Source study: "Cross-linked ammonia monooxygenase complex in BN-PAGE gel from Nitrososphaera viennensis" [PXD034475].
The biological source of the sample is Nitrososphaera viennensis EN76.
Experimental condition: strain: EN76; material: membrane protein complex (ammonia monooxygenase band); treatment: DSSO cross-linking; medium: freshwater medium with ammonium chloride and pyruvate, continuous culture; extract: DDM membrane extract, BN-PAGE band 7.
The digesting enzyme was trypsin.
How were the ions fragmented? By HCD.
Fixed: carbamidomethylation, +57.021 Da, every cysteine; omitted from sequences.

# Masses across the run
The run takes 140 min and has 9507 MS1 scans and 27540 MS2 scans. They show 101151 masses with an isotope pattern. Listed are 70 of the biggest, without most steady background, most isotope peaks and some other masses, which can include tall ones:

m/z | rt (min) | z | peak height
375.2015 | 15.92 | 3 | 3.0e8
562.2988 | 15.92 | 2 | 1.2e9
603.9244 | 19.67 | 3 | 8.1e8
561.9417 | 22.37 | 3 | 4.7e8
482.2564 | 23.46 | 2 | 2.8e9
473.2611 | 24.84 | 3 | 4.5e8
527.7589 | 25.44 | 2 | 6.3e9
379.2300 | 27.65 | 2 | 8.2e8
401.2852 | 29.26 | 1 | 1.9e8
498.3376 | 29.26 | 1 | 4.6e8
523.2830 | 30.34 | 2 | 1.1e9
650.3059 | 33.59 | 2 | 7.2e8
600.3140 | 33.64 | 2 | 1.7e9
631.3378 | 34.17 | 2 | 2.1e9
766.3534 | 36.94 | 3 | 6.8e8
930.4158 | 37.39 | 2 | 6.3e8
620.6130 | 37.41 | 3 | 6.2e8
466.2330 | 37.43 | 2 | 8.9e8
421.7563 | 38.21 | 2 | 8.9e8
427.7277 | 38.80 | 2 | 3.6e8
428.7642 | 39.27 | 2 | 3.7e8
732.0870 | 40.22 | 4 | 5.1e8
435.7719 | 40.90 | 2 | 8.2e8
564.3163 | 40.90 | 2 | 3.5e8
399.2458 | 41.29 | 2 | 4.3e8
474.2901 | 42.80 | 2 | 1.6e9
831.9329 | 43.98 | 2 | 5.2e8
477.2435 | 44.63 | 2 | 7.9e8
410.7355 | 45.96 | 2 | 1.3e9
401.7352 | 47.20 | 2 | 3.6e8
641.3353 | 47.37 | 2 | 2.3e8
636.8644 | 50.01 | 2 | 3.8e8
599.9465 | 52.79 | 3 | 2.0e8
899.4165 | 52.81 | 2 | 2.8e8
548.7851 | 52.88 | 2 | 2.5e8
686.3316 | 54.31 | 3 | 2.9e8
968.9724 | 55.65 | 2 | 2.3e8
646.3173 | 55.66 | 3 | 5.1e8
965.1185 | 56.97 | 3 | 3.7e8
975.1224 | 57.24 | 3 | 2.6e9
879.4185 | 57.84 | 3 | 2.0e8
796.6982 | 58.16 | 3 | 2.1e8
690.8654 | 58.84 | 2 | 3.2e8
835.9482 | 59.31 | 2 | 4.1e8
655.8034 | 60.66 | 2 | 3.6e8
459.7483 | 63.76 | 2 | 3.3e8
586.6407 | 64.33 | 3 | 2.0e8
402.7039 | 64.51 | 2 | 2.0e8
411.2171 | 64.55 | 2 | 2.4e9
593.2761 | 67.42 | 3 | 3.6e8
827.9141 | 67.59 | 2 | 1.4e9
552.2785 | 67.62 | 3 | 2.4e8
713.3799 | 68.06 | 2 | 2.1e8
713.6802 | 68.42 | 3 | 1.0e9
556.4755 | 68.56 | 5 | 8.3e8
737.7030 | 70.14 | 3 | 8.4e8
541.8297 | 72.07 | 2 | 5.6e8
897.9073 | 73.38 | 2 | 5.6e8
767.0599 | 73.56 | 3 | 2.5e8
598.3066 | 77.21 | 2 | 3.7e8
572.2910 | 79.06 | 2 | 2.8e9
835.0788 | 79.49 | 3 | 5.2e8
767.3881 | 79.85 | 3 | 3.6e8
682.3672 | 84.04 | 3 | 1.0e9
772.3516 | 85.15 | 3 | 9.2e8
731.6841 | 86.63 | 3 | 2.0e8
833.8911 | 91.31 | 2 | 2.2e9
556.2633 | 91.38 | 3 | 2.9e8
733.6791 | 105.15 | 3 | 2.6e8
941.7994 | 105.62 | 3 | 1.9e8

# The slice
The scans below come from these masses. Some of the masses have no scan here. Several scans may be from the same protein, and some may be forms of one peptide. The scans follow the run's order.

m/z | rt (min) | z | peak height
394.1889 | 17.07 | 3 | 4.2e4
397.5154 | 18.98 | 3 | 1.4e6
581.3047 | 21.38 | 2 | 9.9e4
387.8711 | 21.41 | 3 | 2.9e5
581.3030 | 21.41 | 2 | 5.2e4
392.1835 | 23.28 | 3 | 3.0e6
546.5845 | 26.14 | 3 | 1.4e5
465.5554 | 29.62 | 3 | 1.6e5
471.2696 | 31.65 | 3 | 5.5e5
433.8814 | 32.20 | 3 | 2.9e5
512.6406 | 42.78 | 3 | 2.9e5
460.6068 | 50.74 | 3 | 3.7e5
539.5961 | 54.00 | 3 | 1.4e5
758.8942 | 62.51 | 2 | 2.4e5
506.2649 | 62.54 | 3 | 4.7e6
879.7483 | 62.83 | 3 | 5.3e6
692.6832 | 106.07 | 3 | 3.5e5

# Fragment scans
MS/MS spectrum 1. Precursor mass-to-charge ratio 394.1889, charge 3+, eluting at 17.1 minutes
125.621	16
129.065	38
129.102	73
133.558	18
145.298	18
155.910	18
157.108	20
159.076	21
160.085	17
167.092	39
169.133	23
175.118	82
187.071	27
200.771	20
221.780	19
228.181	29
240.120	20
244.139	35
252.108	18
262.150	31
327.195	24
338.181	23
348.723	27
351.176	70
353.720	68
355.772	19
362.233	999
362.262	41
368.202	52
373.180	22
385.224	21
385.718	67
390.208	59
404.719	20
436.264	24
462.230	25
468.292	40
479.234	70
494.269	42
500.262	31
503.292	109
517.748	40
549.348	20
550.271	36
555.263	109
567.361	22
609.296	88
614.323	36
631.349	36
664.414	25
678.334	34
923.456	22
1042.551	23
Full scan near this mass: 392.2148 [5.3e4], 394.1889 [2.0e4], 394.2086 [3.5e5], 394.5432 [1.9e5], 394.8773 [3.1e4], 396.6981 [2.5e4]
Ranked matches: {"AGEDAKDGVYR": "almost certain"}
Ion assignments:
| m/z | ion |
|---|---|
| 175.118 | y1 |
| 338.181 | y2 |
| 494.269 | y4 |
| 609.296 | y5 |
| 404.719 | y7^2 |
| 923.456 | y8 |
| 462.230 | y8^2 |
| 555.263 | y10^2 |
| 129.065 | b2 |
| 157.108 | y1-18 |
| 517.748 | y9-18^2 |

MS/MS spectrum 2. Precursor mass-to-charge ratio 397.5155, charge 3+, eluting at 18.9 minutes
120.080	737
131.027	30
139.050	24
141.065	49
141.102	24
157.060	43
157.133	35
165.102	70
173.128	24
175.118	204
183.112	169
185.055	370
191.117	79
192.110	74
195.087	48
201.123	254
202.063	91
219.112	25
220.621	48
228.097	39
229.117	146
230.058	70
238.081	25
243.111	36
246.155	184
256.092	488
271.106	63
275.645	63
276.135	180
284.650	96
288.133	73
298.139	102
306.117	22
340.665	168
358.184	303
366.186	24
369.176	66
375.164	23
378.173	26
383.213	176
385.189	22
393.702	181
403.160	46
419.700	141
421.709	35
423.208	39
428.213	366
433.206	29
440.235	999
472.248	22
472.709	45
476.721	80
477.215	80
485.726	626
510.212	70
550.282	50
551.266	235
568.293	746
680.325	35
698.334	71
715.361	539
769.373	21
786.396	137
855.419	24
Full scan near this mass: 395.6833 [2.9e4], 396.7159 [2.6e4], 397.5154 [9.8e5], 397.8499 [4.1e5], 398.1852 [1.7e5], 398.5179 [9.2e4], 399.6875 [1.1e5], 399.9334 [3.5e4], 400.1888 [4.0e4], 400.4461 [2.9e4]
Ranked matches: not identified

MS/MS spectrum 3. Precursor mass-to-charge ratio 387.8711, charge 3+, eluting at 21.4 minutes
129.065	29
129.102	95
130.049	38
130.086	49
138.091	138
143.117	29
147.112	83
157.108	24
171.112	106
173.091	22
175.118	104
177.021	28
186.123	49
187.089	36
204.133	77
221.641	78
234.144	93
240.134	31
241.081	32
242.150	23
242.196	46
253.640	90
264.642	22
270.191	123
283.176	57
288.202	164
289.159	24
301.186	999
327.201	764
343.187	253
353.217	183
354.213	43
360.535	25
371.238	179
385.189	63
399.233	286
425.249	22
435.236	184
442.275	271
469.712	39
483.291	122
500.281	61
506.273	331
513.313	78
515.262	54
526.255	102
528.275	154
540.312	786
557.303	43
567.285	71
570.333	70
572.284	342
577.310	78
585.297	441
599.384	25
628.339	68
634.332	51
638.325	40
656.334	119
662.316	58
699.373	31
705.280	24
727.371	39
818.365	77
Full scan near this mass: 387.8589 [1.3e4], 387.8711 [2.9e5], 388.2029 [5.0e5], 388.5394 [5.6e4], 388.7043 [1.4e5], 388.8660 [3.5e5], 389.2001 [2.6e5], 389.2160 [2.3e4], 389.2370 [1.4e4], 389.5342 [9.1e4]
Ranked matches: {"RIEEGAAM[Oxidation]IR": "almost certain"}
Ion assignments:
| m/z | ion |
|---|---|
| 175.118 | y1 |
| 288.202 | y2 |
| 435.236 | y3 |
| 506.273 | y4 |
| 253.640 | y4^2 |
| 577.310 | y5 |
| 289.159 | y5^2 |
| 634.332 | y6 |
| 270.191 | b2 |
| 399.233 | b3 |
| 528.275 | b4 |
| 264.642 | b4^2 |
| 585.297 | b5 |
| 656.334 | b6 |
| 727.371 | b7 |
| 157.108 | y1-18 |
| 442.275 | y4-64 |
| 221.641 | y4-64^2 |
| 513.313 | y5-64 |
| 570.333 | y6-64 |
| 567.285 | b5-18 |
| 638.325 | b6-18 |
| 242.196 | a2 |
| 371.238 | a3 |
| 500.281 | a4 |
| 557.303 | a5 |
| 628.339 | a6 |
| 699.373 | a7 |

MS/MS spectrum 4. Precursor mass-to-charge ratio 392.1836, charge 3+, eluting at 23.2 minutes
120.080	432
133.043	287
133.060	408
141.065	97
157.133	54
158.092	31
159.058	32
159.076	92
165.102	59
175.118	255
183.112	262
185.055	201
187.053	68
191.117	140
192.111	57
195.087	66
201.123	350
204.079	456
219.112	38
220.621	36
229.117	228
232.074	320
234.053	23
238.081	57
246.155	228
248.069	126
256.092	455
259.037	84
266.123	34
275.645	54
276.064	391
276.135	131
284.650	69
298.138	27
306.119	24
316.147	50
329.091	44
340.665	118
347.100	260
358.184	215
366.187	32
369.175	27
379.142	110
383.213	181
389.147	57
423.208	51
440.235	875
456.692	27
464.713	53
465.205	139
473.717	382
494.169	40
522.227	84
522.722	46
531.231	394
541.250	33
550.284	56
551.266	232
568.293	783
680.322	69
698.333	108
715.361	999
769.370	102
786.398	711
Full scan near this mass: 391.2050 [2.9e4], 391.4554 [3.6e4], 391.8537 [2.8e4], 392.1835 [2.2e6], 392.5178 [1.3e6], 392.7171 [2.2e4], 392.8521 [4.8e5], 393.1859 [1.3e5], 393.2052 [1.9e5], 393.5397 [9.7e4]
Ranked matches: {"LDCAFQGHAR": "almost certain"}
Ion assignments:
| m/z | ion |
|---|---|
| 175.118 | y1 |
| 246.155 | y2 |
| 383.213 | y3 |
| 192.111 | y3^2 |
| 440.235 | y4 |
| 220.621 | y4^2 |
| 568.293 | y5 |
| 284.650 | y5^2 |
| 715.361 | y6 |
| 358.184 | y6^2 |
| 786.398 | y7 |
| 473.717 | y8^2 |
| 316.147 | y8^3 |
| 531.231 | y9^2 |
| 229.117 | b2 |
| 389.147 | b3 |
| 158.092 | y1-17 |
| 366.187 | y3-17 |
| 423.208 | y4-17 |
| 551.266 | y5-17 |
| 276.135 | y5-17^2 |
| 698.333 | y6-17 |
| 769.370 | y7-17 |
| 522.227 | y9-18^2 |
| 522.722 | y9-17^2 |
| 201.123 | a2 |
| 191.117 | internal AF-28 |
| 195.087 | internal GH |
| 204.079 | internal CA-28 |
| 219.112 | internal AF |
| 232.074 | internal CA |
| 248.069 | internal DC-28 |
| 266.123 | internal GHA |
| 276.064 | internal DC |
| 347.100 | internal DCA |
| 379.142 | internal CAF |
| 494.169 | internal DCAF |
| 120.080 | imm. F |
| 133.043 | imm. C(cam) |

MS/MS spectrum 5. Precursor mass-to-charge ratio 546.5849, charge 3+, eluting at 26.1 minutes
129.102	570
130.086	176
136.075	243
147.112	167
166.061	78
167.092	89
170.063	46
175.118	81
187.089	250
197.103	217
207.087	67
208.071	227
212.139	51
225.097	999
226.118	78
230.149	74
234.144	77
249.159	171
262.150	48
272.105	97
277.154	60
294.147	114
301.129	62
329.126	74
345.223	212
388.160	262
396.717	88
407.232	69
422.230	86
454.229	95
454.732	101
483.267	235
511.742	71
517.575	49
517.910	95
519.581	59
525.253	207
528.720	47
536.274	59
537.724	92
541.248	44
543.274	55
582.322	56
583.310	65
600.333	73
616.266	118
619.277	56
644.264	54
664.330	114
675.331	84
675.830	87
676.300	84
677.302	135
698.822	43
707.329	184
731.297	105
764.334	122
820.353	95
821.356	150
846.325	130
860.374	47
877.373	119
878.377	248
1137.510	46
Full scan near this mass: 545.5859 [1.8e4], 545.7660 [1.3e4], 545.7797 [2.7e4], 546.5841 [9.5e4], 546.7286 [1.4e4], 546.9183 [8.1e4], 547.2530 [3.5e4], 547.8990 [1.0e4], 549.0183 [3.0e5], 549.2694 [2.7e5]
Ranked matches: {"SHYLDDDKQELM[Oxidation]K": "almost certain"}
Ion assignments:
| m/z | ion |
|---|---|
| 147.112 | y1 |
| 294.147 | y2 |
| 407.232 | y3 |
| 536.274 | y4 |
| 664.330 | y5 |
| 396.717 | y6^2 |
| 454.229 | y7^2 |
| 511.742 | y8^2 |
| 1137.510 | y9 |
| 707.329 | y11^2 |
| 517.575 | y12^3 |
| 225.097 | b2 |
| 388.160 | b3 |
| 616.266 | b5 |
| 731.297 | b6 |
| 846.325 | b7 |
| 129.102 | y1-18 |
| 130.086 | y1-17 |
| 230.149 | y2-64 |
| 600.333 | y5-64 |
| 422.230 | y7-64^2 |
| 675.331 | y11-64^2 |
| 698.822 | y11-17^2 |
| 207.087 | b2-18 |
| 197.103 | a2 |
| 525.253 | parent-64^3 |
| 249.159 | internal YL-28 |
| 277.154 | internal YL |
| 301.129 | internal HY |
| 136.075 | imm. Y |
| 454.732 | y7^2 isotope |
| 675.830 | y11-64^2 isotope |

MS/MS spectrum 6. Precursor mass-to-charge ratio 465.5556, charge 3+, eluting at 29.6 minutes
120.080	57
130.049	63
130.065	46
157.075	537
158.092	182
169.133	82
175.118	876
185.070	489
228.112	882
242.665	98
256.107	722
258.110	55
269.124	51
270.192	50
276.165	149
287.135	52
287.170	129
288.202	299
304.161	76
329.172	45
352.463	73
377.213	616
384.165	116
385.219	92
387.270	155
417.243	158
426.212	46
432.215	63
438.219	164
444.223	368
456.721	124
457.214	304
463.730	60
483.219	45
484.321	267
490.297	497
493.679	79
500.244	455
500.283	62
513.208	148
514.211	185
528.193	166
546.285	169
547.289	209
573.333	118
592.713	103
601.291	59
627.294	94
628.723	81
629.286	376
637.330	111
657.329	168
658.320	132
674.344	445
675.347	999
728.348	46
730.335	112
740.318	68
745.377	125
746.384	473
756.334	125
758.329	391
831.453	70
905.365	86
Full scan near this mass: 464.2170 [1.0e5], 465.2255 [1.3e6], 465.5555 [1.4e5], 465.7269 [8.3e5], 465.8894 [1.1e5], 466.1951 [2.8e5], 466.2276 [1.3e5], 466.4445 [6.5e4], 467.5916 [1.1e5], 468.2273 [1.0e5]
Ranked matches: {"RLDDEEM[Oxidation]ITTR": "almost certain"}
Ion assignments:
| m/z | ion |
|---|---|
| 175.118 | y1 |
| 276.165 | y2 |
| 377.213 | y3 |
| 490.297 | y4 |
| 637.330 | y5 |
| 270.192 | b2 |
| 385.219 | b3 |
| 500.244 | b4 |
| 629.286 | b5 |
| 758.329 | b6 |
| 905.365 | b7 |
| 158.092 | y1-17 |
| 573.333 | y5-64 |
| 483.219 | b4-17 |
| 740.318 | b6-18 |
| 601.291 | a5 |
| 730.335 | a6 |
| 444.223 | parent-64^3 |

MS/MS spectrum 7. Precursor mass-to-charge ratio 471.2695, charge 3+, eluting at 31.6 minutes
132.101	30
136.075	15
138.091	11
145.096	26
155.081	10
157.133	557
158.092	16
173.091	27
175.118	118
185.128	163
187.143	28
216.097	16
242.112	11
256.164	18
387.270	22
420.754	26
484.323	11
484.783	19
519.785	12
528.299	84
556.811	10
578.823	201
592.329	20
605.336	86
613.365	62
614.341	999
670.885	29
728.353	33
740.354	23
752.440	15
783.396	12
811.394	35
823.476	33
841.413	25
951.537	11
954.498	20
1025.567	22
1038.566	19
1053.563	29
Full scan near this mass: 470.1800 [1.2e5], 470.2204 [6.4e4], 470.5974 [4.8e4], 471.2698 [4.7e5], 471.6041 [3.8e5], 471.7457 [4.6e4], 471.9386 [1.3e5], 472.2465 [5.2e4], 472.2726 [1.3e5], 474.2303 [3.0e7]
Ranked matches: {"AIATSQARPELVR": "almost certain"}
Ion assignments:
| m/z | ion |
|---|---|
| 175.118 | y1 |
| 387.270 | y3 |
| 613.365 | y5 |
| 420.754 | y7^2 |
| 484.783 | y8^2 |
| 528.299 | y9^2 |
| 578.823 | y10^2 |
| 614.341 | y11^2 |
| 670.885 | y12^2 |
| 185.128 | b2 |
| 256.164 | b3 |
| 158.092 | y1-17 |
| 752.440 | y6-17 |
| 823.476 | y7-17 |
| 951.537 | y8-17 |
| 1038.566 | y9-17 |
| 519.785 | y9-17^2 |
| 605.336 | y11-18^2 |
| 157.133 | a2 |
| 145.096 | internal AT-28 |
| 155.081 | internal AT-18 |
| 173.091 | internal AT |
| 216.097 | internal SQ |

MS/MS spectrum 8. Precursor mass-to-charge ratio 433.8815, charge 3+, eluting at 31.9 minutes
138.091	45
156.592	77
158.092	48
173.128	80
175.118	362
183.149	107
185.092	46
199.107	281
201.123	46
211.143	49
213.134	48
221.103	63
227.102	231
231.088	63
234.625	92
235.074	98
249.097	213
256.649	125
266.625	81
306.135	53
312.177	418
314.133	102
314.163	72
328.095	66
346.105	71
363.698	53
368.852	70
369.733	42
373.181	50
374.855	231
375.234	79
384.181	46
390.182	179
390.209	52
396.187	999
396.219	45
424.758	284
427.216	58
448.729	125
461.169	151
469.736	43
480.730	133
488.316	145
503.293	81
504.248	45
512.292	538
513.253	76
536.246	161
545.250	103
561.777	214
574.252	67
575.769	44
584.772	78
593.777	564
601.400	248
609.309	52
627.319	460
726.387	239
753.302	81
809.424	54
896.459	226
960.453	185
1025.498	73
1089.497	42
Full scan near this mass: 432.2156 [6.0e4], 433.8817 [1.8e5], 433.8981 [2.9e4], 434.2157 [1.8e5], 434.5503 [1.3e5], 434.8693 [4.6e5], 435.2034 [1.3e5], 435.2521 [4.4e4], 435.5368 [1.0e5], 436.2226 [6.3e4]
Ranked matches: {"LPESM[Oxidation]VDSLHR": "almost certain"}
Ion assignments:
| m/z | ion |
|---|---|
| 175.118 | y1 |
| 312.177 | y2 |
| 156.592 | y2^2 |
| 213.134 | y3^2 |
| 512.292 | y4 |
| 256.649 | y4^2 |
| 627.319 | y5 |
| 314.163 | y5^2 |
| 726.387 | y6 |
| 363.698 | y6^2 |
| 960.453 | y8 |
| 480.730 | y8^2 |
| 1089.497 | y9 |
| 545.250 | y9^2 |
| 593.777 | y10^2 |
| 396.187 | y10^3 |
| 211.143 | b2 |
| 427.216 | b4 |
| 574.252 | b5 |
| 158.092 | y1-17 |
| 609.309 | y5-18 |
| 809.424 | y7-64 |
| 896.459 | y8-64 |
| 448.729 | y8-64^2 |
| 1025.498 | y9-64 |
| 513.253 | y9-64^2 |
| 536.246 | y9-18^2 |
| 561.777 | y10-64^2 |
| 584.772 | y10-18^2 |
| 183.149 | a2 |
| 173.128 | internal SL-28 |
| 199.107 | internal PE-28 |
| 201.123 | internal SL |
| 227.102 | internal PE |
| 235.074 | internal SM[Oxidation] |
| 314.133 | internal PES |
| 461.169 | internal PESM[Oxidation] |

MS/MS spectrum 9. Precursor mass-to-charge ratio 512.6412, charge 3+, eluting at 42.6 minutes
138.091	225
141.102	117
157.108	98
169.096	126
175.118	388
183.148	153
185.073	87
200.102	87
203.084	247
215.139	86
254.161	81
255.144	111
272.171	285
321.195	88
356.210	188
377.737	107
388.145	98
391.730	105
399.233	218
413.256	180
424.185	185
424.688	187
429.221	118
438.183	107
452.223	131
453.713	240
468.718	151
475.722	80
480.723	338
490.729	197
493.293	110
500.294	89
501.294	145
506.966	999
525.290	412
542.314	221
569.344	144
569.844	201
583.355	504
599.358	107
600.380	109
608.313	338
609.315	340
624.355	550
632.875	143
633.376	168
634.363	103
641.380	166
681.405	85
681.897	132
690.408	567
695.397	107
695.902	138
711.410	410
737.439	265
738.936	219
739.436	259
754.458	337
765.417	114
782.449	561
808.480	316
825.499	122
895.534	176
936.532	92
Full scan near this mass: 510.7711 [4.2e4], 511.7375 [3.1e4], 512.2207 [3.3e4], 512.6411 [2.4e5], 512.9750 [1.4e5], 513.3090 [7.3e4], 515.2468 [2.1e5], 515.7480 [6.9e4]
Ranked matches: {"RLEIAQALVNRPR": "almost certain"}
Ion assignments:
| m/z | ion |
|---|---|
| 175.118 | y1 |
| 272.171 | y2 |
| 542.314 | y4 |
| 641.380 | y5 |
| 321.195 | y5^2 |
| 377.737 | y6^2 |
| 825.499 | y7 |
| 413.256 | y7^2 |
| 569.344 | y10^2 |
| 690.408 | y12^2 |
| 399.233 | b3 |
| 583.355 | b5 |
| 711.410 | b6 |
| 356.210 | b6^2 |
| 782.449 | b7 |
| 391.730 | b7^2 |
| 895.534 | b8 |
| 632.875 | b11^2 |
| 681.405 | b12^2 |
| 157.108 | y1-18 |
| 254.161 | y2-18 |
| 255.144 | y2-17 |
| 525.290 | y4-17 |
| 624.355 | y5-17 |
| 737.439 | y6-17 |
| 808.480 | y7-17 |
| 936.532 | y8-17 |
| 681.897 | y12-17^2 |
| 765.417 | b7-17 |
| 754.458 | a7 |
| 506.966 | parent-17^3 |
| 200.102 | internal AQ |
| 569.844 | y10^2 isotope |
| 633.376 | b11^2 isotope |

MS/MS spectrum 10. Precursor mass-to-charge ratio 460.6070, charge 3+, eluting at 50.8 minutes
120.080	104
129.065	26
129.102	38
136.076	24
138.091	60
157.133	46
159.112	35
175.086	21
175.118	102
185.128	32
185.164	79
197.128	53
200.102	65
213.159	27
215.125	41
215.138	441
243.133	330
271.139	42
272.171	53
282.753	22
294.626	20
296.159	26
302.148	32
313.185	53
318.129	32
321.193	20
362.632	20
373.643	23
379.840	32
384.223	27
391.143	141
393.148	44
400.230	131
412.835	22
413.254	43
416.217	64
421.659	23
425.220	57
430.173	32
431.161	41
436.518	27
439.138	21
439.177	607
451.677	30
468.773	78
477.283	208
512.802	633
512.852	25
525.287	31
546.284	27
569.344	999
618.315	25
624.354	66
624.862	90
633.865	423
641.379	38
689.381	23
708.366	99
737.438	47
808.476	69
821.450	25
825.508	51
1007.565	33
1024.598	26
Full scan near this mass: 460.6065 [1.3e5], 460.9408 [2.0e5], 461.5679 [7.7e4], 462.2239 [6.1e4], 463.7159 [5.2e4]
Against scan 9, the neutral mass is about 156.10 Da lighter. The peaks in common include scan 9's y1, y2, y5, y5^2, y7, y7^2 and y10^2. Moved by the same mass: scan 9's b3 to 243.133 (b2 here).
Ranked matches: {"LEIAQALVNRPR": "almost certain"}
Ion assignments:
| m/z | ion |
|---|---|
| 175.118 | y1 |
| 272.171 | y2 |
| 641.379 | y5 |
| 321.193 | y5^2 |
| 825.508 | y7 |
| 413.254 | y7^2 |
| 477.283 | y8^2 |
| 1024.598 | y9 |
| 512.802 | y9^2 |
| 569.344 | y10^2 |
| 633.865 | y11^2 |
| 243.133 | b2 |
| 525.287 | y4-17 |
| 624.354 | y5-17 |
| 737.438 | y6-17 |
| 808.476 | y7-17 |
| 468.773 | y8-17^2 |
| 1007.565 | y9-17 |
| 624.862 | y11-18^2 |
| 215.138 | a2 |
| 157.133 | internal IA-28 |
| 185.128 | internal IA |
| 185.164 | internal LV-28 |
| 200.102 | internal AQ |
| 213.159 | internal LV |
| 271.139 | internal AQA |
| 313.185 | internal IAQ |
| 384.223 | internal IAQA |

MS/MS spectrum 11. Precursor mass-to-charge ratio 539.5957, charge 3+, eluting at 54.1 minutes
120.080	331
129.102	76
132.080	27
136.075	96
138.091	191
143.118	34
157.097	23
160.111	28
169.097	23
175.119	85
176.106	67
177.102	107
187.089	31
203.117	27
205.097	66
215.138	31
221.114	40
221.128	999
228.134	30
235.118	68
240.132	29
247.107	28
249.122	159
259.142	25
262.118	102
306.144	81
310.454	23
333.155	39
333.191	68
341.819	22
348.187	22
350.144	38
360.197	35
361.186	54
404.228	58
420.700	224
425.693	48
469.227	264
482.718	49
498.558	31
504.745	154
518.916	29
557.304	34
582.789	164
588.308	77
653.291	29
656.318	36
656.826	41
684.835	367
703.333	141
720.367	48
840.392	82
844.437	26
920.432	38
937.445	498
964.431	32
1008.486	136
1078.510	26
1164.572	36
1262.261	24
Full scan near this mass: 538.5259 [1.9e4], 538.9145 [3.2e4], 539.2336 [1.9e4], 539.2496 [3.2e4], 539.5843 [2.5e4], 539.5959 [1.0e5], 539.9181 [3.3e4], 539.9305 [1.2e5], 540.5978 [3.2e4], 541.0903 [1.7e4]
Ranked matches: {"TFGFGVAPHDVEQGR": "almost certain"}
Ion assignments:
| m/z | ion |
|---|---|
| 175.119 | y1 |
| 360.197 | y3 |
| 588.308 | y5 |
| 703.333 | y6 |
| 840.392 | y7 |
| 420.700 | y7^2 |
| 937.445 | y8 |
| 469.227 | y8^2 |
| 1008.486 | y9 |
| 504.745 | y9^2 |
| 1164.572 | y11 |
| 582.789 | y11^2 |
| 656.318 | y12^2 |
| 684.835 | y13^2 |
| 249.122 | b2 |
| 306.144 | b3 |
| 221.128 | a2 |
| 129.102 | internal GV-28 |
| 157.097 | internal GV |
| 169.097 | internal AP |
| 177.102 | internal FG-28 |
| 205.097 | internal FG |
| 228.134 | internal GVA |
| 235.118 | internal PH |
| 262.118 | internal GFG |
| 350.144 | internal PHD |
| 361.186 | internal GFGV |
| 120.080 | imm. F |

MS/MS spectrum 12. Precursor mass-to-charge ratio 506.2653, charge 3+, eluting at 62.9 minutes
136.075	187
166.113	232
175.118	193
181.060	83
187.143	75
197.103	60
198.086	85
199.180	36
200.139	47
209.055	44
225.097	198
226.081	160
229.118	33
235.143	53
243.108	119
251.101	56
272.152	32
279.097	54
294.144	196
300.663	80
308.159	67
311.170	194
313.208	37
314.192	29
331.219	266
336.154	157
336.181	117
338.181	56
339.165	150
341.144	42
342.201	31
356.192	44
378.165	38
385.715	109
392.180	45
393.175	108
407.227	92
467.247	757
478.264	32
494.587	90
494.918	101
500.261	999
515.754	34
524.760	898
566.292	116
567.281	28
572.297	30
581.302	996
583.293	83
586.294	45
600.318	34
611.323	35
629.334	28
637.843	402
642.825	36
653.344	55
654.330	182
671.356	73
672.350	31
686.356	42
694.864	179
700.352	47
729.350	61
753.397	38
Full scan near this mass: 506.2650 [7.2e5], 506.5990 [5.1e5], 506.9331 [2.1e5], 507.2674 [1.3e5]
Ranked matches: {"QNILDYVAGPDRR": "almost certain"}
Ion assignments:
| m/z | ion |
|---|---|
| 175.118 | y1 |
| 331.219 | y2 |
| 166.113 | y2^2 |
| 272.152 | y4^2 |
| 600.318 | y5 |
| 300.663 | y5^2 |
| 671.356 | y6 |
| 336.181 | y6^2 |
| 385.715 | y7^2 |
| 467.247 | y8^2 |
| 524.760 | y9^2 |
| 581.302 | y10^2 |
| 637.843 | y11^2 |
| 694.864 | y12^2 |
| 243.108 | b2 |
| 356.192 | b3 |
| 313.208 | y2-18 |
| 314.192 | y2-17 |
| 583.293 | y5-17 |
| 653.344 | y6-18 |
| 654.330 | y6-17 |
| 753.397 | y7-17 |
| 515.754 | y9-18^2 |
| 572.297 | y10-18^2 |
| 629.334 | y11-17^2 |
| 686.356 | y12-17^2 |
| 225.097 | b2-18 |
| 226.081 | b2-17 |
| 338.181 | b3-18 |
| 339.165 | b3-17 |
| 566.292 | b5-18 |
| 729.350 | b6-18 |
| 500.261 | parent-18^3 |
| 229.118 | internal LD |
| 251.101 | internal DY-28 |
| 279.097 | internal DY |
| 341.144 | internal AGPD |
| 342.201 | internal ILD |
| 378.165 | internal DYV |
| 392.180 | internal LDY |
| 136.075 | imm. Y |

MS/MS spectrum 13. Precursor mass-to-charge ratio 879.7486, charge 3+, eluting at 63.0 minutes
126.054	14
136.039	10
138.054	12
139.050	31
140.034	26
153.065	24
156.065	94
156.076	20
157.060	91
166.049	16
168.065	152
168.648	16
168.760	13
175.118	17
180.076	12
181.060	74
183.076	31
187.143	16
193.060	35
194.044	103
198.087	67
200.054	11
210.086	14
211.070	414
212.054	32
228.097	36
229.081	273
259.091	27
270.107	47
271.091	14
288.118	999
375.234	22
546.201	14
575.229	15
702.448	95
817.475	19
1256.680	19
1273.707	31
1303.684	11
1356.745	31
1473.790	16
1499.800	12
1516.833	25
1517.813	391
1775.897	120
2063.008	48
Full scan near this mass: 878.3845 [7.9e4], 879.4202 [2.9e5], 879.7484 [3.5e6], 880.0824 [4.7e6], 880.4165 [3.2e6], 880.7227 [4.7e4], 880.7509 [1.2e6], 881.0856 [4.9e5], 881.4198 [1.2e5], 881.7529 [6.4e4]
Ranked matches: unidentified

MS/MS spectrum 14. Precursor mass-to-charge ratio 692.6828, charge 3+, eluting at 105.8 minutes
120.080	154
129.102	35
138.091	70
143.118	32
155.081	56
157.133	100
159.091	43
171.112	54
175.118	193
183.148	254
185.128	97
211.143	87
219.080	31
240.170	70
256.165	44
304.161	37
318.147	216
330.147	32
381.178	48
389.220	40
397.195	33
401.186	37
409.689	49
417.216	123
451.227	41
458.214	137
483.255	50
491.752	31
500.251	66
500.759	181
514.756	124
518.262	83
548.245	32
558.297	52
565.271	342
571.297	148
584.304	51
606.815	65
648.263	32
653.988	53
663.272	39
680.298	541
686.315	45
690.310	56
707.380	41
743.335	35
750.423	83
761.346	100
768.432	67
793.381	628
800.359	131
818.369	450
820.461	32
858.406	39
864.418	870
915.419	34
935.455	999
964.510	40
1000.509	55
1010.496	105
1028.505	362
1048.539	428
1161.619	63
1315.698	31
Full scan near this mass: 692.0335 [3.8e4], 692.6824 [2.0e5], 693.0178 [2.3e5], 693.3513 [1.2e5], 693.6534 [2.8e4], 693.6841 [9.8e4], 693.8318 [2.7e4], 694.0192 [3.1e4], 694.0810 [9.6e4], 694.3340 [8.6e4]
Ranked matches: {"VAM[Oxidation]VTN[Deamidated]GAGPIIAAIDNFER": "highly likely"}
Ion assignments:
| m/z | ion |
|---|---|
| 175.118 | y1 |
| 304.161 | y2 |
| 451.227 | y3 |
| 565.271 | y4 |
| 680.298 | y5 |
| 793.381 | y6 |
| 397.195 | y6^2 |
| 864.418 | y7 |
| 935.455 | y8 |
| 1048.539 | y9 |
| 1161.619 | y10 |
| 1315.698 | y12 |
| 171.112 | b2 |
| 318.147 | b3 |
| 417.216 | b4 |
| 518.262 | b5 |
| 690.310 | b7 |
| 761.346 | b8 |
| 818.369 | b9 |
| 915.419 | b10 |
| 1028.505 | b11 |
| 548.245 | y4-17 |
| 663.272 | y5-17 |
| 500.251 | b5-18 |
| 743.335 | b8-18 |
| 800.359 | b9-18 |
| 964.510 | b11-64 |
| 1010.496 | b11-18 |
| 143.118 | a2 |
| 389.220 | a4 |
| 1000.509 | a11 |
| 155.081 | internal GP |
| 157.133 | internal IA-28 |
| 183.148 | internal PI-28 |
| 185.128 | internal IA |
| 211.143 | internal PI |
| 219.080 | internal AM[Oxidation] |
| 256.165 | internal IAA |
| 120.080 | imm. F |

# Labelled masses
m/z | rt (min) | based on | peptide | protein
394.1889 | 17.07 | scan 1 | AGEDAKDGVYR | Blue (type 1) copper domain-containing protein (A0A060HHP0)
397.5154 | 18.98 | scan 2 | unassigned | -
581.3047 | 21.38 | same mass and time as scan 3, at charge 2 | RIEEGAAM[Oxidation]IR | pdxS
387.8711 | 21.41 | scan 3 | RIEEGAAM[Oxidation]IR | pdxS
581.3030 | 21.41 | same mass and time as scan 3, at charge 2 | RIEEGAAM[Oxidation]IR | pdxS
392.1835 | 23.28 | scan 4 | LDCAFQGHAR | CoA-binding protein (A0A060HMT2)
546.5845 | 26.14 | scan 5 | SHYLDDDKQELM[Oxidation]K | pdxS
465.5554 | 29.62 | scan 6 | RLDDEEM[Oxidation]ITTR | ABC efflux transporter, ATP-binding protein, Drug Exporter-1 (DrugE1) Family (A0A060HRS3)
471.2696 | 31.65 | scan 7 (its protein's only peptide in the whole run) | AIATSQARPELVR | ald (rests on one peptide)
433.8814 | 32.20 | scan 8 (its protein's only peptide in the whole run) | LPESM[Oxidation]VDSLHR | Putative acyl transferase/acyl hydrolase/lysophospholipase domain containing protein (A0A060HQY0) (rests on one peptide)
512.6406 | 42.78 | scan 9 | RLEIAQALVNRPR | ABC efflux transporter, ATP-binding protein, Drug Exporter-1 (DrugE1) Family (A0A060HRS3)
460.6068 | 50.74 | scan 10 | LEIAQALVNRPR | ABC efflux transporter, ATP-binding protein, Drug Exporter-1 (DrugE1) Family (A0A060HRS3)
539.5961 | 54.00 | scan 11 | TFGFGVAPHDVEQGR | Blue (type 1) copper domain-containing protein (A0A060HHP0)
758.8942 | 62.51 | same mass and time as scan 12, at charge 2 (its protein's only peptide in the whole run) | QNILDYVAGPDRR | Putative Fe-S oxidoreductase (A0A060HPY4) (rests on one peptide)
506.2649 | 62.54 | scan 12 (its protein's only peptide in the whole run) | QNILDYVAGPDRR | Putative Fe-S oxidoreductase (A0A060HPY4) (rests on one peptide)
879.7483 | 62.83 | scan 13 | unassigned | -
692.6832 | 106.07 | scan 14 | VAM[Oxidation]VTN[Deamidated]GAGPIIAAIDNFER | CoA-binding protein (A0A060HMT2)

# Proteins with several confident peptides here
- Scans 1 and 11: 2 peptides of Blue (type 1) copper domain-containing protein (NVIE_018590, A0A060HHP0). These scans cover residues 244-254 and 398-412 of its 563 residues.
- Scans 3 and 5: 2 peptides of Pyridoxal 5'-phosphate synthase subunit PdxS (pdxS, A0A060HUX4). These scans cover residues 163-172 and 201-213 of its 325 residues.
- Scans 4 and 14: 2 peptides of CoA-binding protein (NVIE_003120, A0A060HMT2). These scans cover residues 389-398 and 552-571 of its 707 residues.
- Scans 6, 9 and 10: 3 peptides of ABC efflux transporter, ATP-binding protein, Drug Exporter-1 (DrugE1) Family (NVIE_019700, A0A060HRS3). These scans cover residues 178-190 and 357-367 of its 386 residues.